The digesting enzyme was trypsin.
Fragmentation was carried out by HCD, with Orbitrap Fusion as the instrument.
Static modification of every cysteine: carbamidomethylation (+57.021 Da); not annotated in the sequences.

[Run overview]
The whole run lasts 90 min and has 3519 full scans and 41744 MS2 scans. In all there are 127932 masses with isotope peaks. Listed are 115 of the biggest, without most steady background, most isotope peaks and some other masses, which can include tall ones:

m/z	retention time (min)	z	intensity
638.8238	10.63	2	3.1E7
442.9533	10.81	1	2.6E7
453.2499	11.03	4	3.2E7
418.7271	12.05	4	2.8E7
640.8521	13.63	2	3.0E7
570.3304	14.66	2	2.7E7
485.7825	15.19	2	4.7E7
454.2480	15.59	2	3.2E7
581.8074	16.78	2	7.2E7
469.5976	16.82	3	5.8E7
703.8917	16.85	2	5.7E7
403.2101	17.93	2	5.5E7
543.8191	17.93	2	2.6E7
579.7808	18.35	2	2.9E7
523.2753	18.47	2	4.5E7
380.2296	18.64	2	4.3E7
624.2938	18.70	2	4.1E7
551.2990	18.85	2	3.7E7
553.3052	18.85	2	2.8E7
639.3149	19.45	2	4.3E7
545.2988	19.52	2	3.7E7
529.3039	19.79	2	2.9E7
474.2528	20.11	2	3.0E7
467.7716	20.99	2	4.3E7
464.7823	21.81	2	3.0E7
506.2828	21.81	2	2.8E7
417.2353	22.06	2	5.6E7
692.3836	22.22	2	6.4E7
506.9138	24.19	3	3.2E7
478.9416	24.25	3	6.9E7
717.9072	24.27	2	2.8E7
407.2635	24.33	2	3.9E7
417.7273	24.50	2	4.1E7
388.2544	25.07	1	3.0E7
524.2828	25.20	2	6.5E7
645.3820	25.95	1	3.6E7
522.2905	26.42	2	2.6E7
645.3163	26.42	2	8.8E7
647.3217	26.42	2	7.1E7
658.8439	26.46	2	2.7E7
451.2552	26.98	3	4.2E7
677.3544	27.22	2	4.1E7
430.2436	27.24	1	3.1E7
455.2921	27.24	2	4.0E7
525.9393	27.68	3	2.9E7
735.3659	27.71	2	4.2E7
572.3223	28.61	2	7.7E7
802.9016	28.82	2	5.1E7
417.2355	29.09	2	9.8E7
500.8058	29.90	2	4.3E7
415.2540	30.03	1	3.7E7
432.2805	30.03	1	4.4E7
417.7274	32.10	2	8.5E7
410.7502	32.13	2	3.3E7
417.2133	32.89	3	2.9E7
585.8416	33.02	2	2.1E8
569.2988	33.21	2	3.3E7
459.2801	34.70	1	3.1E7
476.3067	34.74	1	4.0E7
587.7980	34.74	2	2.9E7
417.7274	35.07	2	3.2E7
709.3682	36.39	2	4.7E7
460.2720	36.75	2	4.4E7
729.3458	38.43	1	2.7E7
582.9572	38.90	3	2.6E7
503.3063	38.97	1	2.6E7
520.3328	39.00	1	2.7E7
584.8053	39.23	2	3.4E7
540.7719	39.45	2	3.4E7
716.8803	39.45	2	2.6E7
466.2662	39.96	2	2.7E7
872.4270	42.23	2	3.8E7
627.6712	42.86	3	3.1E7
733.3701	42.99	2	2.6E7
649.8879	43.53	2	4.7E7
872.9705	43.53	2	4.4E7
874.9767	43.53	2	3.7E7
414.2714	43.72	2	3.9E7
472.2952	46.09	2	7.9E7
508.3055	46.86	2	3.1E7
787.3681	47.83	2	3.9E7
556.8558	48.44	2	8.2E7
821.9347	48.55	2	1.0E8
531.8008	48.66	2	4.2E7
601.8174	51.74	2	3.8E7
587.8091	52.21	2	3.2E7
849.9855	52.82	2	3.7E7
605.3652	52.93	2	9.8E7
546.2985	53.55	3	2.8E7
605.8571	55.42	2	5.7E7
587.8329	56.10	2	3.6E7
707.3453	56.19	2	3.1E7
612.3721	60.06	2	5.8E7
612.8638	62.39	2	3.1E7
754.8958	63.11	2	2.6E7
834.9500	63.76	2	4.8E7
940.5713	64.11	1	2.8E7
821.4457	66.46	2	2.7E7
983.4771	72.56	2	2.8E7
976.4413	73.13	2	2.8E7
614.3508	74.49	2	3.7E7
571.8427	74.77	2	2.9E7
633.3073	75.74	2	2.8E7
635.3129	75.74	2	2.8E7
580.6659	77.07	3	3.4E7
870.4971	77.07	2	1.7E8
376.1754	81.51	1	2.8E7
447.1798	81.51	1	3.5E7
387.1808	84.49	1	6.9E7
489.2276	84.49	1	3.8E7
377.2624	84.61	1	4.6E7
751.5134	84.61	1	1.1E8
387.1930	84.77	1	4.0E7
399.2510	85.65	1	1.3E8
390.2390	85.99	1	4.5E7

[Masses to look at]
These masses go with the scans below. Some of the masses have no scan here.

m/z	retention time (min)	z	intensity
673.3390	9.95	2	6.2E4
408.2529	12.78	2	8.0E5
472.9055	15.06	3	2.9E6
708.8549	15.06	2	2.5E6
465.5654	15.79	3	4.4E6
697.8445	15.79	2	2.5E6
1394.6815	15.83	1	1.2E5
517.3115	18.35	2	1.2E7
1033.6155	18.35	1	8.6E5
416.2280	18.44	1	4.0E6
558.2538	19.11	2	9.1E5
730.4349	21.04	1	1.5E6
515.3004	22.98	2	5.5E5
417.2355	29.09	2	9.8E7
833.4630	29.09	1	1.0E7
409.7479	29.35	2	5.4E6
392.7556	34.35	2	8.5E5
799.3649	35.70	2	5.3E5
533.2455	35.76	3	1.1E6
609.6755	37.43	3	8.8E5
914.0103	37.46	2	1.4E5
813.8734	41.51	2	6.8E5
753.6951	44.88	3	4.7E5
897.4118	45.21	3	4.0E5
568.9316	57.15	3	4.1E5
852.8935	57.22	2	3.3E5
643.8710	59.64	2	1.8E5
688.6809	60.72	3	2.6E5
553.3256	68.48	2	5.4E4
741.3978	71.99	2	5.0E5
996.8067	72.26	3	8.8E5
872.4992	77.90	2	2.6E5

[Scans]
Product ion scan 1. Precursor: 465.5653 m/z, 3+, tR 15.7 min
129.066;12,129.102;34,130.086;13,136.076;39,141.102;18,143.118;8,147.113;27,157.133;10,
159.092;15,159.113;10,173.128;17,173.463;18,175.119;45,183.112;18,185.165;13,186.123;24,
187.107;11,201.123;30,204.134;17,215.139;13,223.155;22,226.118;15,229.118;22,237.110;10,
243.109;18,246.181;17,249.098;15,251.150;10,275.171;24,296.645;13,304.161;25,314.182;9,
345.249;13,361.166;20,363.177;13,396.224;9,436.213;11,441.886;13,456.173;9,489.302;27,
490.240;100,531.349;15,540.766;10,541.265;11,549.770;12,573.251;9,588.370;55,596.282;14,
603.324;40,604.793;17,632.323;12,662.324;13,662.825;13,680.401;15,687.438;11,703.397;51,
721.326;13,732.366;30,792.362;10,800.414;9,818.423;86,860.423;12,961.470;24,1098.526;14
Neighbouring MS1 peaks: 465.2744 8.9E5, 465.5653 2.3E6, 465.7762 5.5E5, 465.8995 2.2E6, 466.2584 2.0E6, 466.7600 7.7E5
Best hit: APQHTQEIWER 99%
Fragment assignments:
129.066;12 ?,129.102;34 ?,130.086;13 ?,136.076;39 ?,141.102;18 a2,143.118;8 ?,147.113;27 ?,157.133;10 ?,
159.092;15 imm. W,159.113;10 ?,173.128;17 ?,173.463;18 ?,175.119;45 y1,183.112;18 ?,185.165;13 ?,186.123;24 ?,
187.107;11 ?,201.123;30 ?,204.134;17 ?,215.139;13 ?,223.155;22 ?,226.118;15 ?,229.118;22 ?,237.110;10 y3-NH3++,
243.109;18 ?,246.181;17 ?,249.098;15 ?,251.150;10 ?,275.171;24 ?,296.645;13 ?,304.161;25 y2,314.182;9 ?,
345.249;13 ?,361.166;20 ?,363.177;13 internal-PQH,396.224;9 ?,436.213;11 ?,441.886;13 y10+++,456.173;9 ?,489.302;27 ?,
490.240;100 y3,531.349;15 ?,540.766;10 y8-H2O++,541.265;11 y8-H2O++ M+1,549.770;12 y8++,573.251;9 ?,588.370;55 ?,596.282;14 ?,
603.324;40 y4,604.793;17 y9-H2O++,632.323;12 ?,662.324;13 y10++,662.825;13 y10++ M+1,680.401;15 ?,687.438;11 ?,703.397;51 ?,
721.326;13 internal-PQHTQE,732.366;30 y5,792.362;10 b7,800.414;9 ?,818.423;86 ?,860.423;12 y6,961.470;24 y7,1098.526;14 y8

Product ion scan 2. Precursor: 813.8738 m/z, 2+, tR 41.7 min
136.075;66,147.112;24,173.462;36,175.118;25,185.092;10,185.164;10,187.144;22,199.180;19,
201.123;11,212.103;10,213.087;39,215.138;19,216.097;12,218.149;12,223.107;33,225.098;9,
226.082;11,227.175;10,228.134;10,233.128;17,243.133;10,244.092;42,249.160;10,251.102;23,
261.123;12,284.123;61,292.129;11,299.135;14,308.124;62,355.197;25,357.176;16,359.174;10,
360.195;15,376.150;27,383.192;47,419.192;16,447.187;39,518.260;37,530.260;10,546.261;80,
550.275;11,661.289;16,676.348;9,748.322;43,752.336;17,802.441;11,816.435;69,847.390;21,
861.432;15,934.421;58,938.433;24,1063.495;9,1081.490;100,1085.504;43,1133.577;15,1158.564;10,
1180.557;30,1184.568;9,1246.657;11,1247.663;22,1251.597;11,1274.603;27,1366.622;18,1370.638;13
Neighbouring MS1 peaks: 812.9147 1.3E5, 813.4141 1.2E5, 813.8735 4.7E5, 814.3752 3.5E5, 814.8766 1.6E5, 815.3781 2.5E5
Best hit: YPDAVFSVSN[+0.9840]GENAR 98%
Fragment assignments:
136.075;66 imm. Y,147.112;24 ?,173.462;36 ?,175.118;25 y1,185.092;10 ?,185.164;10 ?,187.144;22 ?,199.180;19 ?,
201.123;11 ?,212.103;10 ?,213.087;39 ?,215.138;19 ?,216.097;12 ?,218.149;12 ?,223.107;33 ?,225.098;9 ?,
226.082;11 ?,227.175;10 ?,228.134;10 ?,233.128;17 a2,243.133;10 ?,244.092;42 ?,249.160;10 ?,251.102;23 ?,
261.123;12 b2,284.123;61 internal-PDA,292.129;11 ?,299.135;14 ?,308.124;62 ?,355.197;25 ?,357.176;16 ?,359.174;10 ?,
360.195;15 y3,376.150;27 b3,383.192;47 internal-PDAV,419.192;16 a4,447.187;39 b4,518.260;37 a5,530.260;10 internal-PDAVF,546.261;80 b5,
550.275;11 ?,661.289;16 y6,676.348;9 ?,748.322;43 y7,752.336;17 ?,802.441;11 ?,816.435;69 ?,847.390;21 y8,
861.432;15 ?,934.421;58 y9,938.433;24 ?,1063.495;9 ?,1081.490;100 b10,1085.504;43 ?,1133.577;15 ?,1158.564;10 ?,
1180.557;30 y11,1184.568;9 ?,1246.657;11 ?,1247.663;22 ?,1251.597;11 y12,1274.603;27 ?,1366.622;18 y13,1370.638;13 ?

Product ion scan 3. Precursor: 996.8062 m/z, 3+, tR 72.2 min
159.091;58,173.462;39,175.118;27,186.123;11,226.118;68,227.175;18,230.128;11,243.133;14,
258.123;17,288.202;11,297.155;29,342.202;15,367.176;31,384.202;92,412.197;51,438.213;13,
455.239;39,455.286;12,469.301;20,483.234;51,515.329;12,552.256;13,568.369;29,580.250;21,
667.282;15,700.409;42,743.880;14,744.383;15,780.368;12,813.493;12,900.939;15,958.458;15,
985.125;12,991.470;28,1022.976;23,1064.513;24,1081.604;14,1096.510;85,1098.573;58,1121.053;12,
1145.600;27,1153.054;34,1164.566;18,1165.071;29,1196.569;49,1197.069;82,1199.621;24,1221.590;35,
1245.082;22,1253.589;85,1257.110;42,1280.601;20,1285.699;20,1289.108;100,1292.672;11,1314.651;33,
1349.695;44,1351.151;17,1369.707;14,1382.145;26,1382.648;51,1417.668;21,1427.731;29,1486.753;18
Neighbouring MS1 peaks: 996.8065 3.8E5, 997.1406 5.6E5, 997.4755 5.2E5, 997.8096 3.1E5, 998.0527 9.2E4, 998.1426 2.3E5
Best hit: DLIILEEEMEAVAGN[+0.9840]LYITTDDGSYGR 45%; else something else 55%
Fragment assignments:
159.091;58 ?,173.462;39 ?,175.118;27 y1,186.123;11 ?,226.118;68 ?,227.175;18 ?,230.128;11 ?,243.133;14 ?,
258.123;17 ?,288.202;11 ?,297.155;29 ?,342.202;15 b3,367.176;31 ?,384.202;92 ?,412.197;51 ?,438.213;13 ?,
455.239;39 ?,455.286;12 b4,469.301;20 ?,483.234;51 ?,515.329;12 ?,552.256;13 ?,568.369;29 b5,580.250;21 ?,
667.282;15 ?,700.409;42 ?,743.880;14 ?,744.383;15 ?,780.368;12 ?,813.493;12 ?,900.939;15 ?,958.458;15 y26+++,
985.125;12 ?,991.470;28 ?,1022.976;23 ?,1064.513;24 ?,1081.604;14 ?,1096.510;85 ?,1098.573;58 ?,1121.053;12 ?,
1145.600;27 ?,1153.054;34 ?,1164.566;18 ?,1165.071;29 ?,1196.569;49 ?,1197.069;82 ?,1199.621;24 ?,1221.590;35 ?,
1245.082;22 ?,1253.589;85 ?,1257.110;42 ?,1280.601;20 ?,1285.699;20 ?,1289.108;100 ?,1292.672;11 ?,1314.651;33 ?,
1349.695;44 ?,1351.151;17 ?,1369.707;14 ?,1382.145;26 ?,1382.648;51 ?,1417.668;21 ?,1427.731;29 ?,1486.753;18 ?

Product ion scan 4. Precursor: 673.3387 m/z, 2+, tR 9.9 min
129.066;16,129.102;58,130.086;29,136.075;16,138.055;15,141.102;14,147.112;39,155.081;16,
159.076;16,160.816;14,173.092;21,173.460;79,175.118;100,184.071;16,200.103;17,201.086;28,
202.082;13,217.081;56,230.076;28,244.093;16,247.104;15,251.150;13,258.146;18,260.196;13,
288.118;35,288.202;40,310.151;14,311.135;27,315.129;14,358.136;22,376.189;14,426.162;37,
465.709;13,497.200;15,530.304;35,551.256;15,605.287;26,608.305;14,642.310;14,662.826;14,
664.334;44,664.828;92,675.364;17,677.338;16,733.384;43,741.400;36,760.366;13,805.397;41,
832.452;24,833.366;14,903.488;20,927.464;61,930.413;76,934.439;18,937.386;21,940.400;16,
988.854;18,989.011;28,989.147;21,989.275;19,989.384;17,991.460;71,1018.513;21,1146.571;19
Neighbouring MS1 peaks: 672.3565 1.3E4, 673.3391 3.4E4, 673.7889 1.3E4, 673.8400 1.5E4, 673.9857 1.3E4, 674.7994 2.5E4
Best hit: QAQDAVKEEATR 45%; else QAQDAVKTEAER 40%
Fragment assignments under the best match:
129.066;16 ?,129.102;58 ?,130.086;29 ?,136.075;16 ?,138.055;15 ?,141.102;14 ?,147.112;39 ?,155.081;16 ?,
159.076;16 ?,160.816;14 ?,173.092;21 ?,173.460;79 ?,175.118;100 y1,184.071;16 ?,200.103;17 b2,201.086;28 ?,
202.082;13 ?,217.081;56 ?,230.076;28 ?,244.093;16 ?,247.104;15 ?,251.150;13 ?,258.146;18 ?,260.196;13 ?,
288.118;35 ?,288.202;40 ?,310.151;14 b3-H2O,311.135;27 b3-NH3,315.129;14 internal-AQD,358.136;22 ?,376.189;14 ?,426.162;37 b4-NH3,
465.709;13 ?,497.200;15 b5-NH3,530.304;35 ?,551.256;15 ?,605.287;26 y5,608.305;14 ?,642.310;14 ?,662.826;14 ?,
664.334;44 prec-H2O++,664.828;92 prec-NH3++,675.364;17 ?,677.338;16 ?,733.384;43 y6,741.400;36 ?,760.366;13 ?,805.397;41 ?,
832.452;24 y7,833.366;14 ?,903.488;20 y8,927.464;61 ?,930.413;76 ?,934.439;18 ?,937.386;21 ?,940.400;16 ?,
988.854;18 ?,989.011;28 ?,989.147;21 ?,989.275;19 ?,989.384;17 ?,991.460;71 ?,1018.513;21 y9,1146.571;19 y10

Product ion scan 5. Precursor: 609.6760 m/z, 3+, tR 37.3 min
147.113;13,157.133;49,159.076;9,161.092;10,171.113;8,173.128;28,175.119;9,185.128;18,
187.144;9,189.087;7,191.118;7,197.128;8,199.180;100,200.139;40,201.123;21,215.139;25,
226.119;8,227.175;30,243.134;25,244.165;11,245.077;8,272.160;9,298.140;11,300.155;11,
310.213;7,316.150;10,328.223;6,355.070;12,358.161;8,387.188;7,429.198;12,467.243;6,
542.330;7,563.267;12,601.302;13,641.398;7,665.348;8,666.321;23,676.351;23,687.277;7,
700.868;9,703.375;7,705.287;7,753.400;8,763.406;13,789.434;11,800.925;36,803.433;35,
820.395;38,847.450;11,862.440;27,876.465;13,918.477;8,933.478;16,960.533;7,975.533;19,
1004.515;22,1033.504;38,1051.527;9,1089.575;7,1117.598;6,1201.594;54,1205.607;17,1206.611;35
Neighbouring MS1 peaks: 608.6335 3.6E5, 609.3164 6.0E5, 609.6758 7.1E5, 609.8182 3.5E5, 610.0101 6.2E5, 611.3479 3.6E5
Best hit: LITVAKPQNPVSEQFR 99%
Fragment assignments:
147.113;13 ?,157.133;49 ?,159.076;9 ?,161.092;10 ?,171.113;8 ?,173.128;28 ?,175.119;9 y1,185.128;18 ?,
187.144;9 ?,189.087;7 ?,191.118;7 ?,197.128;8 ?,199.180;100 a2,200.139;40 ?,201.123;21 ?,215.139;25 ?,
226.119;8 ?,227.175;30 b2,243.134;25 ?,244.165;11 ?,245.077;8 ?,272.160;9 internal-TVA,298.140;11 internal-VSE-H2O,300.155;11 ?,
310.213;7 b3-H2O,316.150;10 internal-VSE,328.223;6 b3,355.070;12 ?,358.161;8 ?,387.188;7 ?,429.198;12 ?,467.243;6 ?,
542.330;7 ?,563.267;12 ?,601.302;13 y10++,641.398;7 ?,665.348;8 y11++,666.321;23 y5,676.351;23 ?,687.277;7 ?,
700.868;9 y12++,703.375;7 ?,705.287;7 ?,753.400;8 ?,763.406;13 ?,789.434;11 ?,800.925;36 y14++,803.433;35 ?,
820.395;38 ?,847.450;11 ?,862.440;27 y7,876.465;13 ?,918.477;8 ?,933.478;16 ?,960.533;7 ?,975.533;19 ?,
1004.515;22 ?,1033.504;38 ?,1051.527;9 ?,1089.575;7 ?,1117.598;6 ?,1201.594;54 y10,1205.607;17 ?,1206.611;35 ?

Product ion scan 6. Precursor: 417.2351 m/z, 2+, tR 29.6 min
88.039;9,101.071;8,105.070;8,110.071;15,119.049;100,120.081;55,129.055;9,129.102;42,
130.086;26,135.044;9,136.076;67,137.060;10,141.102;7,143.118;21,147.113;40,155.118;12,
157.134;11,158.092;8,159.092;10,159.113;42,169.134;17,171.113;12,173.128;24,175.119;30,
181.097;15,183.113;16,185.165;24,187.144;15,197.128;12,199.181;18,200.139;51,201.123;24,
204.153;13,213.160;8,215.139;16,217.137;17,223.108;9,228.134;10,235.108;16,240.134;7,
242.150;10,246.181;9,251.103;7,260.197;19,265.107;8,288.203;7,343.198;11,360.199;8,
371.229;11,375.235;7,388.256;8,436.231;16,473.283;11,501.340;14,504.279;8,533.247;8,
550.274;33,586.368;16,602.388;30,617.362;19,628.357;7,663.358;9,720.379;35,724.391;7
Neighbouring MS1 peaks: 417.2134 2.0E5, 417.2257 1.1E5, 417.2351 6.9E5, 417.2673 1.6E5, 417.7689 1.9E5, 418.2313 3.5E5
Best hit: IGINGFGR 90%
Fragment assignments:
88.039;9 ?,101.071;8 ?,105.070;8 ?,110.071;15 ?,119.049;100 ?,120.081;55 imm. F,129.055;9 ?,129.102;42 ?,
130.086;26 ?,135.044;9 ?,136.076;67 ?,137.060;10 ?,141.102;7 ?,143.118;21 a2,147.113;40 ?,155.118;12 ?,
157.134;11 ?,158.092;8 y1-NH3,159.092;10 ?,159.113;42 ?,169.134;17 ?,171.113;12 b2,173.128;24 ?,175.119;30 y1,
181.097;15 ?,183.113;16 ?,185.165;24 ?,187.144;15 ?,197.128;12 ?,199.181;18 ?,200.139;51 ?,201.123;24 ?,
204.153;13 ?,213.160;8 ?,215.139;16 ?,217.137;17 ?,223.108;9 ?,228.134;10 ?,235.108;16 ?,240.134;7 ?,
242.150;10 ?,246.181;9 ?,251.103;7 ?,260.197;19 ?,265.107;8 ?,288.203;7 ?,343.198;11 ?,360.199;8 ?,
371.229;11 ?,375.235;7 ?,388.256;8 ?,436.231;16 y4,473.283;11 ?,501.340;14 ?,504.279;8 ?,533.247;8 y5-NH3,
550.274;33 y5,586.368;16 ?,602.388;30 ?,617.362;19 ?,628.357;7 ?,663.358;9 y6,720.379;35 y7,724.391;7 ?

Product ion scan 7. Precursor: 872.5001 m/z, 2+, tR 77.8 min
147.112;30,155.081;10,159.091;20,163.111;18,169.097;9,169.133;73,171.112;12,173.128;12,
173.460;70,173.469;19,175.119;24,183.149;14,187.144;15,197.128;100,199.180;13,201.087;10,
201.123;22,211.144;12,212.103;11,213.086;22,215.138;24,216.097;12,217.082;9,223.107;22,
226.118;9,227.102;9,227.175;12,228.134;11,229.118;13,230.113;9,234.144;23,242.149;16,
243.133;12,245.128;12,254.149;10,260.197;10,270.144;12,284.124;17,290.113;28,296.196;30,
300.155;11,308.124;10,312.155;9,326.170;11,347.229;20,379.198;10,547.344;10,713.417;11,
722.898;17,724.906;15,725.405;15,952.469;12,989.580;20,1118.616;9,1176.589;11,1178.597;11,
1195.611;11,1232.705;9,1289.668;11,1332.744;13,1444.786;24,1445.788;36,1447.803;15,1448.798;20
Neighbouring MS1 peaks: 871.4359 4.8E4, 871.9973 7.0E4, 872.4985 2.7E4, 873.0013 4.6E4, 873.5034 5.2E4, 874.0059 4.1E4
Best hit: unknown

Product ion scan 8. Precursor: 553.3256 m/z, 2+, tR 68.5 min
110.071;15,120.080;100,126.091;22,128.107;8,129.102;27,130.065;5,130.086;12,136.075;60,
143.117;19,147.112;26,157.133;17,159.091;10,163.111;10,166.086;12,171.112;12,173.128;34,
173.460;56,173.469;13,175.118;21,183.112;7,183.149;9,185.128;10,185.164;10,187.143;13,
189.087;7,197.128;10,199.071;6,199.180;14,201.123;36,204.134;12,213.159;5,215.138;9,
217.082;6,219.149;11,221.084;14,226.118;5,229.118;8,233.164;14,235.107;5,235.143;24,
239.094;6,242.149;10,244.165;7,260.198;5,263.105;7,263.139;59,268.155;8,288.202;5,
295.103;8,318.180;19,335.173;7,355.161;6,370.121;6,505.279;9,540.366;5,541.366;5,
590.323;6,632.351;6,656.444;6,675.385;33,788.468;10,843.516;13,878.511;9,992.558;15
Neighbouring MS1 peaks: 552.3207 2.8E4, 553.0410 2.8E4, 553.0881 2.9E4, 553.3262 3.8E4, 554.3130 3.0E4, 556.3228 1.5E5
Best hit: IGFIGLGIMGK 99%
Fragment assignments:
110.071;15 ?,120.080;100 imm. F,126.091;22 ?,128.107;8 ?,129.102;27 y1-H2O,130.065;5 ?,130.086;12 y1-NH3,136.075;60 ?,
143.117;19 a2,147.112;26 y1,157.133;17 ?,159.091;10 ?,163.111;10 ?,166.086;12 ?,171.112;12 b2,173.128;34 ?,
173.460;56 ?,173.469;13 ?,175.118;21 ?,183.112;7 ?,183.149;9 ?,185.128;10 ?,185.164;10 ?,187.143;13 ?,
189.087;7 ?,197.128;10 ?,199.071;6 ?,199.180;14 ?,201.123;36 ?,204.134;12 y2,213.159;5 ?,215.138;9 ?,
217.082;6 ?,219.149;11 ?,221.084;14 ?,226.118;5 ?,229.118;8 ?,233.164;14 ?,235.107;5 ?,235.143;24 ?,
239.094;6 ?,242.149;10 ?,244.165;7 ?,260.198;5 ?,263.105;7 ?,263.139;59 ?,268.155;8 ?,288.202;5 ?,
295.103;8 ?,318.180;19 b3,335.173;7 y3,355.161;6 ?,370.121;6 ?,505.279;9 y5,540.366;5 ?,541.366;5 ?,
590.323;6 ?,632.351;6 ?,656.444;6 ?,675.385;33 y7,788.468;10 y8,843.516;13 ?,878.511;9 ?,992.558;15 y10

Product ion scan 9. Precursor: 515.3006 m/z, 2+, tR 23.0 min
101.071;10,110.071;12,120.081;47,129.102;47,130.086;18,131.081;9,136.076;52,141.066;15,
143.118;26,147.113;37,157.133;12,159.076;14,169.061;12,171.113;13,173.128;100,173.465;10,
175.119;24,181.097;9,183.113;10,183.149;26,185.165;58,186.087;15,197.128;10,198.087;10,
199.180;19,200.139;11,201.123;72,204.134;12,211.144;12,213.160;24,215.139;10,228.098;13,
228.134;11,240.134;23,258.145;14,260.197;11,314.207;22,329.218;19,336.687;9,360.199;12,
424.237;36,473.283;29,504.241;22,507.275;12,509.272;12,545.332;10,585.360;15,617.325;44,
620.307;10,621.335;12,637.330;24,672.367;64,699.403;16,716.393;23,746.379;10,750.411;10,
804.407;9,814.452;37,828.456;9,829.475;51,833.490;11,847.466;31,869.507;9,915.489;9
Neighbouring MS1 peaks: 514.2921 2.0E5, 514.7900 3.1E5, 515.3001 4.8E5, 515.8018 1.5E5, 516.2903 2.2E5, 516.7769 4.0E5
Best hit: TVLVIGNEGK 99%
Fragment assignments:
101.071;10 ?,110.071;12 ?,120.081;47 ?,129.102;47 y1-H2O,130.086;18 y1-NH3,131.081;9 ?,136.076;52 ?,141.066;15 ?,
143.118;26 ?,147.113;37 y1,157.133;12 ?,159.076;14 ?,169.061;12 ?,171.113;13 ?,173.128;100 a2,173.465;10 ?,
175.119;24 ?,181.097;9 ?,183.113;10 b2-H2O,183.149;26 ?,185.165;58 ?,186.087;15 ?,197.128;10 ?,198.087;10 ?,
199.180;19 ?,200.139;11 ?,201.123;72 b2,204.134;12 y2,211.144;12 ?,213.160;24 ?,215.139;10 ?,228.098;13 ?,
228.134;11 ?,240.134;23 ?,258.145;14 ?,260.197;11 ?,314.207;22 b3,329.218;19 ?,336.687;9 ?,360.199;12 ?,
424.237;36 ?,473.283;29 ?,504.241;22 y5,507.275;12 ?,509.272;12 ?,545.332;10 ?,585.360;15 ?,617.325;44 y6,
620.307;10 ?,621.335;12 ?,637.330;24 ?,672.367;64 ?,699.403;16 ?,716.393;23 y7,746.379;10 ?,750.411;10 ?,
804.407;9 ?,814.452;37 ?,828.456;9 ?,829.475;51 y8,833.490;11 ?,847.466;31 ?,869.507;9 ?,915.489;9 ?
Likely also present: ISGVPITEGR, 2+, precursor 514.79. Ions: 175.119: y1, 258.145: b3, 672.367: y6, 828.456: y8, 915.489: y9

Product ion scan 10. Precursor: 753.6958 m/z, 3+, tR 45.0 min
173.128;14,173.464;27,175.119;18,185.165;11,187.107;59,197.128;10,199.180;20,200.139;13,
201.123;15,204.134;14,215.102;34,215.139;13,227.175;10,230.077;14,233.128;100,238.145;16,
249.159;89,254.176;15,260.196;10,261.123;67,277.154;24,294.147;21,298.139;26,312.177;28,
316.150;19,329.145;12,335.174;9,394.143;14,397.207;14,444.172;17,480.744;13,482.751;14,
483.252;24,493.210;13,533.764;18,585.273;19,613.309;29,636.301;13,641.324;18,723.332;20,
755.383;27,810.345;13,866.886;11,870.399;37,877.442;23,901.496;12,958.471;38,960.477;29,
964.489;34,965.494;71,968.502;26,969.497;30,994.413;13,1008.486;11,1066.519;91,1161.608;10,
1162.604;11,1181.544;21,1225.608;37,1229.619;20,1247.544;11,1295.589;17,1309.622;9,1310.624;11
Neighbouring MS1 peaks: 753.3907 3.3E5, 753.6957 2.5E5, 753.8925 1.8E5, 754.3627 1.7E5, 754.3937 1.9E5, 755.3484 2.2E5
Best hit: VDTVIINGAECEPYITGDHR 90%
Fragment assignments:
173.128;14 ?,173.464;27 ?,175.119;18 y1,185.165;11 ?,187.107;59 a2,197.128;10 ?,199.180;20 ?,200.139;13 ?,
201.123;15 ?,204.134;14 ?,215.102;34 b2,215.139;13 ?,227.175;10 ?,230.077;14 ?,233.128;100 ?,238.145;16 ?,
249.159;89 ?,254.176;15 ?,260.196;10 ?,261.123;67 ?,277.154;24 ?,294.147;21 ?,298.139;26 b3-H2O,312.177;28 y2,
316.150;19 b3,329.145;12 ?,335.174;9 ?,394.143;14 ?,397.207;14 b4-H2O,444.172;17 ?,480.744;13 ?,482.751;14 ?,
483.252;24 ?,493.210;13 ?,533.764;18 ?,585.273;19 y5,613.309;29 ?,636.301;13 ?,641.324;18 ?,723.332;20 ?,
755.383;27 ?,810.345;13 ?,866.886;11 ?,870.399;37 ?,877.442;23 ?,901.496;12 ?,958.471;38 y8,960.477;29 ?,
964.489;34 ?,965.494;71 ?,968.502;26 ?,969.497;30 ?,994.413;13 ?,1008.486;11 ?,1066.519;91 ?,1161.608;10 ?,
1162.604;11 ?,1181.544;21 ?,1225.608;37 ?,1229.619;20 ?,1247.544;11 y10,1295.589;17 ?,1309.622;9 ?,1310.624;11 ?

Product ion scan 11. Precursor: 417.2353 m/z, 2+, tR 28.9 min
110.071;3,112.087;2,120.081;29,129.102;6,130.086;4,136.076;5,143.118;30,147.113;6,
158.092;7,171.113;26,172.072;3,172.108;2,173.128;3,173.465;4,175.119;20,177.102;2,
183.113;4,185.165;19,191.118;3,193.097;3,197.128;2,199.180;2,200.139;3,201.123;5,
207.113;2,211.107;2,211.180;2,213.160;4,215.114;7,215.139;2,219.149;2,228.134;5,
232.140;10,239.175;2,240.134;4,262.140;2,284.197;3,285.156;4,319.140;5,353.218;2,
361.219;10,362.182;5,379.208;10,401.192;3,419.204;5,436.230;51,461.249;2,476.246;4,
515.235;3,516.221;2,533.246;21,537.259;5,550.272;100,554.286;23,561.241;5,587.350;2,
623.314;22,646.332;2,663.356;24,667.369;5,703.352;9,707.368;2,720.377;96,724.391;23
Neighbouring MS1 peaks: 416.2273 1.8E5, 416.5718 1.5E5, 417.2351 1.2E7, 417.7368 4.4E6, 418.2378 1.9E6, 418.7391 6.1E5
Same precursor as scan 6. Shared peaks include that scan's b2, y1, y4, y5, y6 and y7.
Best hit: IGINGFGR 98%
Fragment assignments:
110.071;3 ?,112.087;2 imm. R-NH3,120.081;29 imm. F,129.102;6 ?,130.086;4 ?,136.076;5 ?,143.118;30 a2,147.113;6 ?,
158.092;7 y1-NH3,171.113;26 b2,172.072;3 internal-NG,172.108;2 ?,173.128;3 ?,173.465;4 ?,175.119;20 y1,177.102;2 ?,
183.113;4 ?,185.165;19 ?,191.118;3 ?,193.097;3 ?,197.128;2 ?,199.180;2 ?,200.139;3 internal-IN-CO,201.123;5 ?,
207.113;2 ?,211.107;2 ?,211.180;2 ?,213.160;4 ?,215.114;7 y2-NH3,215.139;2 ?,219.149;2 ?,228.134;5 internal-IN,
232.140;10 y2,239.175;2 ?,240.134;4 ?,262.140;2 ?,284.197;3 b3,285.156;4 internal-GIN,319.140;5 internal-NGF,353.218;2 ?,
361.219;10 ?,362.182;5 y3-NH3,379.208;10 y3,401.192;3 ?,419.204;5 y4-NH3,436.230;51 y4,461.249;2 ?,476.246;4 ?,
515.235;3 ?,516.221;2 ?,533.246;21 y5-NH3,537.259;5 ?,550.272;100 y5,554.286;23 ?,561.241;5 ?,587.350;2 ?,
623.314;22 ?,646.332;2 y6-NH3,663.356;24 y6,667.369;5 ?,703.352;9 y7-NH3,707.368;2 ?,720.377;96 y7,724.391;23 ?

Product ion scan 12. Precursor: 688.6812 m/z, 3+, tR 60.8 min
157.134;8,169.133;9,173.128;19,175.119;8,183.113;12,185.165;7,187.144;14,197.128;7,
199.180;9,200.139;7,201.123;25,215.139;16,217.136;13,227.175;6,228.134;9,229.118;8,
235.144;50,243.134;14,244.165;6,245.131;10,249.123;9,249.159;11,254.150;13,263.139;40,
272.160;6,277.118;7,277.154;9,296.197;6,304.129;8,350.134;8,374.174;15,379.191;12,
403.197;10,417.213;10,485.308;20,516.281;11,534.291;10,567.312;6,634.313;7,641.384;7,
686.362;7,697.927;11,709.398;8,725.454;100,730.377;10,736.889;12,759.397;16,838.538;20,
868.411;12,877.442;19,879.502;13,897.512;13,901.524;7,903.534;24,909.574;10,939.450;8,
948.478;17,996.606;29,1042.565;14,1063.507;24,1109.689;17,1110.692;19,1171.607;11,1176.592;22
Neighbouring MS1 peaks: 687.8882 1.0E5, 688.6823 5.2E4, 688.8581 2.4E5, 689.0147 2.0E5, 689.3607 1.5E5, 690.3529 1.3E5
Best hit: EGYLETSIEYGLSHPQIK 90%
Fragment assignments:
157.134;8 ?,169.133;9 ?,173.128;19 ?,175.119;8 ?,183.113;12 ?,185.165;7 ?,187.144;14 ?,197.128;7 ?,
199.180;9 ?,200.139;7 ?,201.123;25 ?,215.139;16 ?,217.136;13 ?,227.175;6 ?,228.134;9 ?,229.118;8 ?,
235.144;50 ?,243.134;14 ?,244.165;6 ?,245.131;10 ?,249.123;9 ?,249.159;11 ?,254.150;13 ?,263.139;40 ?,
272.160;6 ?,277.118;7 ?,277.154;9 ?,296.197;6 ?,304.129;8 ?,350.134;8 b3,374.174;15 ?,379.191;12 ?,
403.197;10 ?,417.213;10 ?,485.308;20 y4,516.281;11 ?,534.291;10 ?,567.312;6 ?,634.313;7 ?,641.384;7 ?,
686.362;7 y12++,697.927;11 ?,709.398;8 y6,725.454;100 ?,730.377;10 ?,736.889;12 y13++,759.397;16 ?,838.538;20 ?,
868.411;12 ?,877.442;19 ?,879.502;13 y8,897.512;13 ?,901.524;7 ?,903.534;24 ?,909.574;10 ?,939.450;8 ?,
948.478;17 ?,996.606;29 ?,1042.565;14 y9,1063.507;24 ?,1109.689;17 ?,1110.692;19 ?,1171.607;11 y10,1176.592;22 ?

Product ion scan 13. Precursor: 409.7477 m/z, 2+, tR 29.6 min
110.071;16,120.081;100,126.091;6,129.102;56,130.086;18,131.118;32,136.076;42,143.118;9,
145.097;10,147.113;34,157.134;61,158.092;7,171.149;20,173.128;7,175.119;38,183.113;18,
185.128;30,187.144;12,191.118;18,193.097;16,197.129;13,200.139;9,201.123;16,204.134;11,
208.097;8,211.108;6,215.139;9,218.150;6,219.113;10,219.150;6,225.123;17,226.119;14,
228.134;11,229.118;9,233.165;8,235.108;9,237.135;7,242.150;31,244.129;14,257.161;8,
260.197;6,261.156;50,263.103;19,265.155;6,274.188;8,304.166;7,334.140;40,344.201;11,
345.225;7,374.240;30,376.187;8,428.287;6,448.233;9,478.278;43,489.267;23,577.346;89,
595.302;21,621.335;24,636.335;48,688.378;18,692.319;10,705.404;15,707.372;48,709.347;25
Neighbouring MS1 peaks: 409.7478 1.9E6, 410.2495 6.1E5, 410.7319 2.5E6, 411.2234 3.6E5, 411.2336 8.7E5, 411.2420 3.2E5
Best hit: LQVGVFR 70%; else something else 30%
Fragment assignments:
110.071;16 ?,120.081;100 imm. F,126.091;6 ?,129.102;56 ?,130.086;18 ?,131.118;32 ?,136.076;42 ?,143.118;9 ?,
145.097;10 ?,147.113;34 ?,157.134;61 ?,158.092;7 y1-NH3,171.149;20 ?,173.128;7 ?,175.119;38 y1,183.113;18 ?,
185.128;30 ?,187.144;12 ?,191.118;18 ?,193.097;16 ?,197.129;13 ?,200.139;9 ?,201.123;16 ?,204.134;11 ?,
208.097;8 ?,211.108;6 ?,215.139;9 ?,218.150;6 ?,219.113;10 ?,219.150;6 ?,225.123;17 b2-NH3,226.119;14 ?,
228.134;11 ?,229.118;9 ?,233.165;8 ?,235.108;9 ?,237.135;7 ?,242.150;31 b2,244.129;14 ?,257.161;8 ?,
260.197;6 ?,261.156;50 ?,263.103;19 ?,265.155;6 ?,274.188;8 ?,304.166;7 internal-GVF,334.140;40 ?,344.201;11 ?,
345.225;7 ?,374.240;30 ?,376.187;8 ?,428.287;6 ?,448.233;9 ?,478.278;43 y4,489.267;23 ?,577.346;89 y5,
595.302;21 ?,621.335;24 ?,636.335;48 ?,688.378;18 y6-NH3,692.319;10 ?,705.404;15 y6,707.372;48 ?,709.347;25 ?

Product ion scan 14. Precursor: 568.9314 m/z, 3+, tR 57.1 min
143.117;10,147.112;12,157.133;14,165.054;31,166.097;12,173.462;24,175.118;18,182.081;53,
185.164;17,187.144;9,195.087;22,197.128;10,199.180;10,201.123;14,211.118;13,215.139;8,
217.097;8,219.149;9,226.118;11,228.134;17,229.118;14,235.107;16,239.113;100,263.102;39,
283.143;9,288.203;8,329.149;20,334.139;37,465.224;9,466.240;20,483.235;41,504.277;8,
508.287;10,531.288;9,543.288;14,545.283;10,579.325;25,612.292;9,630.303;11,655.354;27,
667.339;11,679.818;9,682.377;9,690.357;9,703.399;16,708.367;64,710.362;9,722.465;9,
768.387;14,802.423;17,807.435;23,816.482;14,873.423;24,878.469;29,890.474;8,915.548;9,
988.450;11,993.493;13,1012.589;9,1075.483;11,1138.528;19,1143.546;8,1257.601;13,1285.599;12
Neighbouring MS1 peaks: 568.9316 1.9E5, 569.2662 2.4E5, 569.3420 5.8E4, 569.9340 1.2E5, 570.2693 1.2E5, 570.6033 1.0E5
Best hit: HTPFFSDYRPQFY 99%
Fragment assignments:
143.117;10 ?,147.112;12 ?,157.133;14 ?,165.054;31 ?,166.097;12 ?,173.462;24 ?,175.118;18 ?,182.081;53 y1,
185.164;17 ?,187.144;9 ?,195.087;22 ?,197.128;10 ?,199.180;10 ?,201.123;14 ?,211.118;13 a2,215.139;8 ?,
217.097;8 ?,219.149;9 ?,226.118;11 ?,228.134;17 ?,229.118;14 ?,235.107;16 ?,239.113;100 b2,263.102;39 ?,
283.143;9 ?,288.203;8 ?,329.149;20 y2,334.139;37 ?,465.224;9 b4-H2O,466.240;20 ?,483.235;41 b4,504.277;8 ?,
508.287;10 ?,531.288;9 ?,543.288;14 ?,545.283;10 internal-YRPQ,579.325;25 ?,612.292;9 b5-H2O,630.303;11 b5,655.354;27 ?,
667.339;11 ?,679.818;9 b11-H2O++,682.377;9 ?,690.357;9 ?,703.399;16 ?,708.367;64 ?,710.362;9 y5,722.465;9 ?,
768.387;14 ?,802.423;17 ?,807.435;23 ?,816.482;14 ?,873.423;24 y6,878.469;29 ?,890.474;8 ?,915.548;9 ?,
988.450;11 y7,993.493;13 ?,1012.589;9 ?,1075.483;11 y8,1138.528;19 ?,1143.546;8 ?,1257.601;13 ?,1285.599;12 ?

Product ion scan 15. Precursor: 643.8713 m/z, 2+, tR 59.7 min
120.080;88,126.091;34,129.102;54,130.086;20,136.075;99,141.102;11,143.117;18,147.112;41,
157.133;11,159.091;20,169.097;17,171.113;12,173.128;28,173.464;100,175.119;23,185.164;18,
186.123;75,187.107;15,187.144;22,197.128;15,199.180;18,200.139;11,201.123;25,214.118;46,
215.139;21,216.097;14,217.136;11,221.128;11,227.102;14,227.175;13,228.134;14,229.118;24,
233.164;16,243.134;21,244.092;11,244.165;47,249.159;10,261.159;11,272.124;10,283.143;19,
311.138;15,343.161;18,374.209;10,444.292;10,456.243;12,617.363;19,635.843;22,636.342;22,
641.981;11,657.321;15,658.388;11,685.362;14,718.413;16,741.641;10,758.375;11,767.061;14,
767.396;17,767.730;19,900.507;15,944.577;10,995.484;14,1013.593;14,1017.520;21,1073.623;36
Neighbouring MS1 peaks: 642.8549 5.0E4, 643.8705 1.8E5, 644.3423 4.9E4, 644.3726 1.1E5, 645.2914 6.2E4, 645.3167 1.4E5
Best hit: NVELLTPYLPK 99%
Fragment assignments:
120.080;88 ?,126.091;34 ?,129.102;54 y1-H2O,130.086;20 y1-NH3,136.075;99 imm. Y,141.102;11 ?,143.117;18 ?,147.112;41 y1,
157.133;11 ?,159.091;20 ?,169.097;17 ?,171.113;12 ?,173.128;28 ?,173.464;100 ?,175.119;23 ?,185.164;18 ?,
186.123;75 a2,187.107;15 ?,187.144;22 ?,197.128;15 ?,199.180;18 ?,200.139;11 ?,201.123;25 ?,214.118;46 b2,
215.139;21 ?,216.097;14 ?,217.136;11 ?,221.128;11 ?,227.102;14 ?,227.175;13 ?,228.134;14 ?,229.118;24 ?,
233.164;16 ?,243.134;21 ?,244.092;11 ?,244.165;47 y2,249.159;10 ?,261.159;11 ?,272.124;10 ?,283.143;19 ?,
311.138;15 ?,343.161;18 b3,374.209;10 internal-PYL,444.292;10 ?,456.243;12 b4,617.363;19 y5,635.843;22 ?,636.342;22 ?,
641.981;11 ?,657.321;15 ?,658.388;11 ?,685.362;14 ?,718.413;16 y6,741.641;10 ?,758.375;11 ?,767.061;14 ?,
767.396;17 ?,767.730;19 ?,900.507;15 ?,944.577;10 y8,995.484;14 ?,1013.593;14 ?,1017.520;21 ?,1073.623;36 y9

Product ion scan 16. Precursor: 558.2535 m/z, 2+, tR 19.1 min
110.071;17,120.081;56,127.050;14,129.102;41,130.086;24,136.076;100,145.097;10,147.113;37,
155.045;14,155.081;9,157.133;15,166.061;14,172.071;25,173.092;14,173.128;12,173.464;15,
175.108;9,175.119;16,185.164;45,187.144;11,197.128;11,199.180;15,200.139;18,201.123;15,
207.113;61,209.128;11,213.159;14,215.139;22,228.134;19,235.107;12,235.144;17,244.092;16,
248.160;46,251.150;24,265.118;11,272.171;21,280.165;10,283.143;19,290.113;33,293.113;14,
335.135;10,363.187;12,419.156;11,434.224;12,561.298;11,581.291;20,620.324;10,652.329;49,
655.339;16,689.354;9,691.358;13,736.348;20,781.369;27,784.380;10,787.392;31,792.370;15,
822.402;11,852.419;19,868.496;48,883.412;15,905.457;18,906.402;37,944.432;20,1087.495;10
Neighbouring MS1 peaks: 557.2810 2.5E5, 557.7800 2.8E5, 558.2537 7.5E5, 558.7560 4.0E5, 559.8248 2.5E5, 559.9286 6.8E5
Best hit: GNYEAFADTK 99%
Fragment assignments:
110.071;17 ?,120.081;56 imm. F,127.050;14 ?,129.102;41 y1-H2O,130.086;24 y1-NH3,136.076;100 imm. Y,145.097;10 ?,147.113;37 y1,
155.045;14 b2-NH3,155.081;9 ?,157.133;15 ?,166.061;14 ?,172.071;25 b2,173.092;14 ?,173.128;12 ?,173.464;15 ?,
175.108;9 ?,175.119;16 ?,185.164;45 ?,187.144;11 ?,197.128;11 ?,199.180;15 ?,200.139;18 ?,201.123;15 ?,
207.113;61 ?,209.128;11 ?,213.159;14 ?,215.139;22 ?,228.134;19 ?,235.107;12 ?,235.144;17 ?,244.092;16 ?,
248.160;46 y2,251.150;24 ?,265.118;11 ?,272.171;21 ?,280.165;10 ?,283.143;19 ?,290.113;33 ?,293.113;14 ?,
335.135;10 b3,363.187;12 y3,419.156;11 ?,434.224;12 y4,561.298;11 ?,581.291;20 y5,620.324;10 ?,652.329;49 y6,
655.339;16 ?,689.354;9 ?,691.358;13 ?,736.348;20 ?,781.369;27 y7,784.380;10 ?,787.392;31 ?,792.370;15 ?,
822.402;11 ?,852.419;19 ?,868.496;48 ?,883.412;15 ?,905.457;18 ?,906.402;37 ?,944.432;20 y8,1087.495;10 ?

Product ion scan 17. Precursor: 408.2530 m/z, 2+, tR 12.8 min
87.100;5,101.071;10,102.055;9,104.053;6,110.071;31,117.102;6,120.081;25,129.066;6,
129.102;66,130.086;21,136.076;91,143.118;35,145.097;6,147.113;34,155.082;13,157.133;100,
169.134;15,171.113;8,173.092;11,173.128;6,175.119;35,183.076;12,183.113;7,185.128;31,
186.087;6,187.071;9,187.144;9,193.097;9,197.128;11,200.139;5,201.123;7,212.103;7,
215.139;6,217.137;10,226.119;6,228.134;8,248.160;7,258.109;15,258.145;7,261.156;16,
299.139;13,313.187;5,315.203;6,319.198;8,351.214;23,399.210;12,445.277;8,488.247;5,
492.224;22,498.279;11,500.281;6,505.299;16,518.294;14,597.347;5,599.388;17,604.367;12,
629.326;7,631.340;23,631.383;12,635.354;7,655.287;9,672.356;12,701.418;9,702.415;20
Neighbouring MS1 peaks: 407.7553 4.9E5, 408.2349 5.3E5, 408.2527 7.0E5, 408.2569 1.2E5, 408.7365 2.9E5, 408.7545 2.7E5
Best hit: IALAQATK 90%
Fragment assignments:
87.100;5 ?,101.071;10 imm. Q,102.055;9 ?,104.053;6 ?,110.071;31 ?,117.102;6 ?,120.081;25 ?,129.066;6 ?,
129.102;66 y1-H2O,130.086;21 y1-NH3,136.076;91 ?,143.118;35 ?,145.097;6 ?,147.113;34 y1,155.082;13 ?,157.133;100 a2,
169.134;15 ?,171.113;8 ?,173.092;11 ?,173.128;6 ?,175.119;35 ?,183.076;12 ?,183.113;7 ?,185.128;31 b2,
186.087;6 ?,187.071;9 ?,187.144;9 ?,193.097;9 ?,197.128;11 ?,200.139;5 ?,201.123;7 ?,212.103;7 ?,
215.139;6 ?,217.137;10 ?,226.119;6 ?,228.134;8 ?,248.160;7 y2,258.109;15 ?,258.145;7 ?,261.156;16 ?,
299.139;13 ?,313.187;5 internal-LAQ,315.203;6 ?,319.198;8 y3,351.214;23 ?,399.210;12 ?,445.277;8 ?,488.247;5 ?,
492.224;22 ?,498.279;11 ?,500.281;6 y5-H2O,505.299;16 ?,518.294;14 y5,597.347;5 ?,599.388;17 ?,604.367;12 ?,
629.326;7 ?,631.340;23 ?,631.383;12 y6,635.354;7 ?,655.287;9 ?,672.356;12 ?,701.418;9 ?,702.415;20 y7

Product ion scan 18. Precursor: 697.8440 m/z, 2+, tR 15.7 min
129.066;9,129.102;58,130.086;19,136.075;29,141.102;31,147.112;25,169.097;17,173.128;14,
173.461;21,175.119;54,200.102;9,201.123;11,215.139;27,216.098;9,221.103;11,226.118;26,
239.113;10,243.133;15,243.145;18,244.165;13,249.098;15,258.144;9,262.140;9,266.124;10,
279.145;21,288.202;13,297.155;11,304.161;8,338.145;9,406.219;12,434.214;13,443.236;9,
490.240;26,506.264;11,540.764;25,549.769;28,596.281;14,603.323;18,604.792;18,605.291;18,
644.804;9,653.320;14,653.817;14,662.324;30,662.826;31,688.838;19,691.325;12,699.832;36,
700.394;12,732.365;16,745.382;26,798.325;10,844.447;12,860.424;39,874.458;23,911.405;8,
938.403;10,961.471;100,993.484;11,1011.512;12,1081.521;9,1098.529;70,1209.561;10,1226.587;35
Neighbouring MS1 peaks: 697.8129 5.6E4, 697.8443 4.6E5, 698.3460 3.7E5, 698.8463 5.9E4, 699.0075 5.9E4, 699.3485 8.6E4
The same neutral mass as scan 1, in a different charge state and at about the same time. Recurring here: scan 1's y3, y4, y5, y6, y7, y8, y8++ and y10++.
Best hit: APQHTQEIWER 99%
Fragment assignments:
129.066;9 ?,129.102;58 ?,130.086;19 ?,136.075;29 ?,141.102;31 a2,147.112;25 ?,169.097;17 b2,173.128;14 ?,
173.461;21 ?,175.119;54 y1,200.102;9 ?,201.123;11 ?,215.139;27 internal-EI-CO,216.098;9 ?,221.103;11 internal-HT-H2O,226.118;26 internal-PQ,
239.113;10 internal-HT,243.133;15 internal-EI,243.145;18 ?,244.165;13 ?,249.098;15 ?,258.144;9 ?,262.140;9 ?,266.124;10 internal-QH,
279.145;21 b3-H2O,288.202;13 ?,297.155;11 b3,304.161;8 y2,338.145;9 ?,406.219;12 a4,434.214;13 b4,443.236;9 ?,
490.240;26 y3,506.264;11 ?,540.764;25 y8-H2O++,549.769;28 y8++,596.281;14 ?,603.323;18 y4,604.792;18 y9-H2O++,605.291;18 y9-H2O++ M+1,
644.804;9 ?,653.320;14 y10-H2O++,653.817;14 y10-NH3++,662.324;30 y10++,662.826;31 y10++ M+1,688.838;19 prec-H2O++,691.325;12 ?,699.832;36 ?,
700.394;12 ?,732.365;16 y5,745.382;26 ?,798.325;10 ?,844.447;12 ?,860.424;39 y6,874.458;23 ?,911.405;8 ?,
938.403;10 ?,961.471;100 y7,993.484;11 ?,1011.512;12 ?,1081.521;9 ?,1098.529;70 y8,1209.561;10 y9-NH3,1226.587;35 y9

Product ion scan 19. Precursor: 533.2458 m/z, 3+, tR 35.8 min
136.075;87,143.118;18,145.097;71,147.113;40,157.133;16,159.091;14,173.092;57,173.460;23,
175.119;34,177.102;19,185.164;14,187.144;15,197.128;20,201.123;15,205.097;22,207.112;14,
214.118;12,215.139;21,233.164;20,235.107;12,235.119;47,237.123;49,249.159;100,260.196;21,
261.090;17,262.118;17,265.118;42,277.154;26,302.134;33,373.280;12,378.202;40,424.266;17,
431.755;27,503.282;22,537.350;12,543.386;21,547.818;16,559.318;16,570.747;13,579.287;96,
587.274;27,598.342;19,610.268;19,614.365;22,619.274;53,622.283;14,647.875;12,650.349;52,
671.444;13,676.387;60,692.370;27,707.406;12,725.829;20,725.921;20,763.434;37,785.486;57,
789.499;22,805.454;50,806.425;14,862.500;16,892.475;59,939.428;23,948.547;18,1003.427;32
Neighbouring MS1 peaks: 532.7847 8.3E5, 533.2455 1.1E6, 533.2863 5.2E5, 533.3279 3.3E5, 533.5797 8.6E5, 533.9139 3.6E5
Best hit: FGGVPHSGFGM[+15.9949]GFER 90%
Fragment assignments:
136.075;87 ?,143.118;18 ?,145.097;71 ?,147.113;40 ?,157.133;16 ?,159.091;14 ?,173.092;57 ?,173.460;23 ?,
175.119;34 y1,177.102;19 a2,185.164;14 ?,187.144;15 ?,197.128;20 ?,201.123;15 ?,205.097;22 b2,207.112;14 ?,
214.118;12 ?,215.139;21 ?,233.164;20 ?,235.107;12 ?,235.119;47 ?,237.123;49 ?,249.159;100 ?,260.196;21 ?,
261.090;17 ?,262.118;17 b3,265.118;42 ?,277.154;26 ?,302.134;33 ?,373.280;12 ?,378.202;40 ?,424.266;17 ?,
431.755;27 ?,503.282;22 ?,537.350;12 ?,543.386;21 ?,547.818;16 ?,559.318;16 ?,570.747;13 y10++,579.287;96 ?,
587.274;27 y11-CH4SO++,598.342;19 ?,610.268;19 y11-H2O++,614.365;22 ?,619.274;53 y11++,622.283;14 ?,647.875;12 ?,650.349;52 ?,
671.444;13 ?,676.387;60 ?,692.370;27 ?,707.406;12 ?,725.829;20 y14++,725.921;20 ?,763.434;37 ?,785.486;57 ?,
789.499;22 ?,805.454;50 ?,806.425;14 ?,862.500;16 ?,892.475;59 ?,939.428;23 y9-CH4SO,948.547;18 ?,1003.427;32 y9

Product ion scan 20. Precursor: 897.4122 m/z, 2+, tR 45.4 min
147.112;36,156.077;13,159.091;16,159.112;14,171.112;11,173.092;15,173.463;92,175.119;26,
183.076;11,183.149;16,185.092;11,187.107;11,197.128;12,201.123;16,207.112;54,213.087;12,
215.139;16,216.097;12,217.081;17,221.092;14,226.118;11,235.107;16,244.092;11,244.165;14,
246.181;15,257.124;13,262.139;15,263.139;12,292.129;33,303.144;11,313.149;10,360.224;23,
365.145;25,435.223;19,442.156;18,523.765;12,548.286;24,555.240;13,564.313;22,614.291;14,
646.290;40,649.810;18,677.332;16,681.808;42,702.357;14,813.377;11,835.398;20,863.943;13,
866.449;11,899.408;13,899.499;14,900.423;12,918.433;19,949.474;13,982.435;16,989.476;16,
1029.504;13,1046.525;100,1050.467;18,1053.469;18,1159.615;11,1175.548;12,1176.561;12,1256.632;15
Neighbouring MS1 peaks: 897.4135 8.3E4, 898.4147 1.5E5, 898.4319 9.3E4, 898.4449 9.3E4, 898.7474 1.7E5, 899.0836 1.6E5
Best hit: LPDNDWAMTAEGMNVK with an M+2 precursor 60%; else something else 40%
Fragment assignments:
147.112;36 y1,156.077;13 ?,159.091;16 imm. W,159.112;14 ?,171.112;11 ?,173.092;15 ?,173.463;92 ?,175.119;26 ?,
183.076;11 ?,183.149;16 a2,185.092;11 ?,187.107;11 ?,197.128;12 ?,201.123;16 ?,207.112;54 ?,213.087;12 ?,
215.139;16 ?,216.097;12 ?,217.081;17 ?,221.092;14 ?,226.118;11 ?,235.107;16 ?,244.092;11 ?,244.165;14 ?,
246.181;15 y2,257.124;13 ?,262.139;15 ?,263.139;12 ?,292.129;33 ?,303.144;11 ?,313.149;10 ?,360.224;23 y3,
365.145;25 ?,435.223;19 ?,442.156;18 ?,523.765;12 ?,548.286;24 y5,555.240;13 b5,564.313;22 ?,614.291;14 ?,
646.290;40 ?,649.810;18 ?,677.332;16 y6,681.808;42 ?,702.357;14 ?,813.377;11 ?,835.398;20 ?,863.943;13 ?,
866.449;11 ?,899.408;13 ?,899.499;14 ?,900.423;12 ?,918.433;19 ?,949.474;13 ?,982.435;16 ?,989.476;16 ?,
1029.504;13 ?,1046.525;100 ?,1050.467;18 ?,1053.469;18 ?,1159.615;11 ?,1175.548;12 ?,1176.561;12 ?,1256.632;15 ?

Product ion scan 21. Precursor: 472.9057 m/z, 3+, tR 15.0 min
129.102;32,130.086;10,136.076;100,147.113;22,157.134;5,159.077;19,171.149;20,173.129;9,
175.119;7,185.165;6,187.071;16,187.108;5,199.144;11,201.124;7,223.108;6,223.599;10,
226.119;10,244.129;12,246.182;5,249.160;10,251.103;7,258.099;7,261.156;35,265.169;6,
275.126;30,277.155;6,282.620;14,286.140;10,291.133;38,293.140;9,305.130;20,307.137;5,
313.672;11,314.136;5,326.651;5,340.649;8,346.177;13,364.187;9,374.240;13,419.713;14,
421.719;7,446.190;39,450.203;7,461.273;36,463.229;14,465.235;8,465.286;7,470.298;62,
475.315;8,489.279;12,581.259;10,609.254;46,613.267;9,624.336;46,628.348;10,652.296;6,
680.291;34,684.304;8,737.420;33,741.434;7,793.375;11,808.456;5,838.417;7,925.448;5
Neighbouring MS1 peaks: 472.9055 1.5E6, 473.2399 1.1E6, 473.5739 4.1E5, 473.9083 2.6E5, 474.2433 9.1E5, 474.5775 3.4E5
Best hit: HHGNYALYSLNK 99%
Fragment assignments:
129.102;32 y1-H2O,130.086;10 y1-NH3,136.076;100 imm. Y,147.113;22 y1,157.134;5 ?,159.077;19 ?,171.149;20 ?,173.129;9 internal-SL-CO,
175.119;7 ?,185.165;6 ?,187.071;16 ?,187.108;5 ?,199.144;11 ?,201.124;7 internal-SL,223.108;6 internal-YS-CO,223.599;10 b4++,
226.119;10 ?,244.129;12 y2-NH3,246.182;5 ?,249.160;10 internal-LY-CO,251.103;7 internal-YS,258.099;7 ?,261.156;35 y2,265.169;6 ?,
275.126;30 b2,277.155;6 internal-LY,282.620;14 ?,286.140;10 ?,291.133;38 ?,293.140;9 ?,305.130;20 b5++,307.137;5 ?,
313.672;11 ?,314.136;5 b3-H2O,326.651;5 ?,340.649;8 b6++,346.177;13 internal-LYS-H2O,364.187;9 internal-LYS,374.240;13 y3,419.713;14 ?,
421.719;7 ?,446.190;39 b4,450.203;7 ?,461.273;36 y4,463.229;14 ?,465.235;8 ?,465.286;7 ?,470.298;62 ?,
475.315;8 ?,489.279;12 ?,581.259;10 a5,609.254;46 b5,613.267;9 ?,624.336;46 y5,628.348;10 ?,652.296;6 a6,
680.291;34 b6,684.304;8 ?,737.420;33 y6,741.434;7 ?,793.375;11 b7,808.456;5 y7,838.417;7 ?,925.448;5 ?

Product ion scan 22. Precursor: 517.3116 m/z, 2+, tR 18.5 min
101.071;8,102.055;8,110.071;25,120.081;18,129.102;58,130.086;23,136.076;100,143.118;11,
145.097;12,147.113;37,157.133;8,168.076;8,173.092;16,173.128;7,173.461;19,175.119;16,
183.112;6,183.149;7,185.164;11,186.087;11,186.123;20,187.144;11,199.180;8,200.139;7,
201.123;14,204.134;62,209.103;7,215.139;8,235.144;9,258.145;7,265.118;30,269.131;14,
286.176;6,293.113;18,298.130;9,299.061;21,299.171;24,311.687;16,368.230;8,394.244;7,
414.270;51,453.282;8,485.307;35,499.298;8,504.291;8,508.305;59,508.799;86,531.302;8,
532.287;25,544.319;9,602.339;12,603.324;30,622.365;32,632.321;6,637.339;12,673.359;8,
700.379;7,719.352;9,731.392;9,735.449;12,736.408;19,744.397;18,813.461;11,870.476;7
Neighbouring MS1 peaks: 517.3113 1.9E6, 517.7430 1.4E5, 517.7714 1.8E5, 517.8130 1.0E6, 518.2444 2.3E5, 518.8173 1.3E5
Best hit: QGLIHAPIGK 99%
Fragment assignments:
101.071;8 a1,102.055;8 ?,110.071;25 imm. H,120.081;18 ?,129.102;58 y1-H2O,130.086;23 y1-NH3,136.076;100 ?,143.118;11 ?,
145.097;12 ?,147.113;37 y1,157.133;8 ?,168.076;8 b2-H2O,173.092;16 ?,173.128;7 ?,173.461;19 ?,175.119;16 ?,
183.112;6 ?,183.149;7 ?,185.164;11 ?,186.087;11 b2,186.123;20 y2-H2O,187.144;11 ?,199.180;8 ?,200.139;7 ?,
201.123;14 ?,204.134;62 y2,209.103;7 internal-HA,215.139;8 ?,235.144;9 ?,258.145;7 ?,265.118;30 ?,269.131;14 ?,
286.176;6 ?,293.113;18 ?,298.130;9 ?,299.061;21 ?,299.171;24 b3,311.687;16 y6++,368.230;8 y7++,394.244;7 b4-H2O,
414.270;51 y4,453.282;8 y9++,485.307;35 y5,499.298;8 ?,504.291;8 ?,508.305;59 prec-H2O++,508.799;86 prec-NH3++,531.302;8 b5-H2O,
532.287;25 b5-NH3,544.319;9 ?,602.339;12 b6-H2O,603.324;30 b6-NH3,622.365;32 y6,632.321;6 ?,637.339;12 ?,673.359;8 ?,
700.379;7 b7-NH3,719.352;9 ?,731.392;9 ?,735.449;12 y7,736.408;19 ?,744.397;18 ?,813.461;11 b8-NH3,870.476;7 b9-NH3

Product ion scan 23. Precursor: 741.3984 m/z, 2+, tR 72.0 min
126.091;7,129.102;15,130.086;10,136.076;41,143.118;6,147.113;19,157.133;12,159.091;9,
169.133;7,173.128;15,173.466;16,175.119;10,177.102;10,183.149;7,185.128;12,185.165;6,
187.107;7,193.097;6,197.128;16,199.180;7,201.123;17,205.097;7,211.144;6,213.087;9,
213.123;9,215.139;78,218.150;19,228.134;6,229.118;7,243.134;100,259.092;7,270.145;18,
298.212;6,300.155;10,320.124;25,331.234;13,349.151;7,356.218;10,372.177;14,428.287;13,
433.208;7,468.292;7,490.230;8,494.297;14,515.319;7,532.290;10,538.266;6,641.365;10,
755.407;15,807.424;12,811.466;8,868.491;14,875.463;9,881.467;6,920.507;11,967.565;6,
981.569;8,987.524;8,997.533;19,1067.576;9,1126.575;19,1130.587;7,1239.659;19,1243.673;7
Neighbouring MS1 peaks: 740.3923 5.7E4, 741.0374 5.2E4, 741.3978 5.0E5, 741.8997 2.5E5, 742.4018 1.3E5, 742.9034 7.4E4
Best hit: IELEEINFYLAK 99%
Fragment assignments:
126.091;7 ?,129.102;15 y1-H2O,130.086;10 y1-NH3,136.076;41 imm. Y,143.118;6 ?,147.113;19 y1,157.133;12 internal-LA-CO,159.091;9 ?,
169.133;7 ?,173.128;15 ?,173.466;16 ?,175.119;10 ?,177.102;10 ?,183.149;7 ?,185.128;12 internal-LA,185.165;6 ?,
187.107;7 ?,193.097;6 ?,197.128;16 ?,199.180;7 ?,201.123;17 y2-NH3,205.097;7 ?,211.144;6 ?,213.087;9 ?,
213.123;9 ?,215.139;78 a2,218.150;19 y2,228.134;6 internal-IN,229.118;7 ?,243.134;100 b2,259.092;7 internal-EE,270.145;18 ?,
298.212;6 ?,300.155;10 ?,320.124;25 ?,331.234;13 y3,349.151;7 ?,356.218;10 b3,372.177;14 internal-ELE,428.287;13 ?,
433.208;7 ?,468.292;7 ?,490.230;8 ?,494.297;14 y4,515.319;7 ?,532.290;10 ?,538.266;6 internal-INFY,641.365;10 y5,
755.407;15 y6,807.424;12 ?,811.466;8 ?,868.491;14 y7,875.463;9 ?,881.467;6 ?,920.507;11 ?,967.565;6 ?,
981.569;8 ?,987.524;8 ?,997.533;19 y8,1067.576;9 ?,1126.575;19 y9,1130.587;7 ?,1239.659;19 y10,1243.673;7 ?

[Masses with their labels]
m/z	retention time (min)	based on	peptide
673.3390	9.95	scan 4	QAQDAVKEEATR (only a guess)
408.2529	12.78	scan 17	IALAQATK
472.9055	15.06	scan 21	HHGNYALYSLNK
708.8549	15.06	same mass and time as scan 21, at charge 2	HHGNYALYSLNK
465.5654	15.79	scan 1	APQHTQEIWER
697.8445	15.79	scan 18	APQHTQEIWER
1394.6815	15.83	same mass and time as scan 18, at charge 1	APQHTQEIWER
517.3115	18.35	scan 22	QGLIHAPIGK
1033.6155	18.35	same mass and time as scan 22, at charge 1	QGLIHAPIGK
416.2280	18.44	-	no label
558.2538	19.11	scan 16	GNYEAFADTK
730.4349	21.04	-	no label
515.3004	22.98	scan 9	TVLVIGNEGK
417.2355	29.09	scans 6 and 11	IGINGFGR
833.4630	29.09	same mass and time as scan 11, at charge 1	IGINGFGR
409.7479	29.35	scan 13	LQVGVFR (uncertain)
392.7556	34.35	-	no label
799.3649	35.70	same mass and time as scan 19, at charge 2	FGGVPHSGFGM[+15.9949]GFER
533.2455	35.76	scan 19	FGGVPHSGFGM[+15.9949]GFER
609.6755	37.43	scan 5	LITVAKPQNPVSEQFR
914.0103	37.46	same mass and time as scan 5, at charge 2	LITVAKPQNPVSEQFR
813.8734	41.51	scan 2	YPDAVFSVSN[+0.9840]GENAR
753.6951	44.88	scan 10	VDTVIINGAECEPYITGDHR
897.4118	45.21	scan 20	LPDNDWAMTAEGMNVK with an M+2 precursor (uncertain)
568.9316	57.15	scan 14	HTPFFSDYRPQFY
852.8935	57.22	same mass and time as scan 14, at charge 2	HTPFFSDYRPQFY
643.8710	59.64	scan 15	NVELLTPYLPK
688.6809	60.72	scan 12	EGYLETSIEYGLSHPQIK
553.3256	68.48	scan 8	IGFIGLGIMGK
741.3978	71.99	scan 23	IELEEINFYLAK
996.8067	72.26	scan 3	DLIILEEEMEAVAGN[+0.9840]LYITTDDGSYGR (only a guess)
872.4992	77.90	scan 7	no label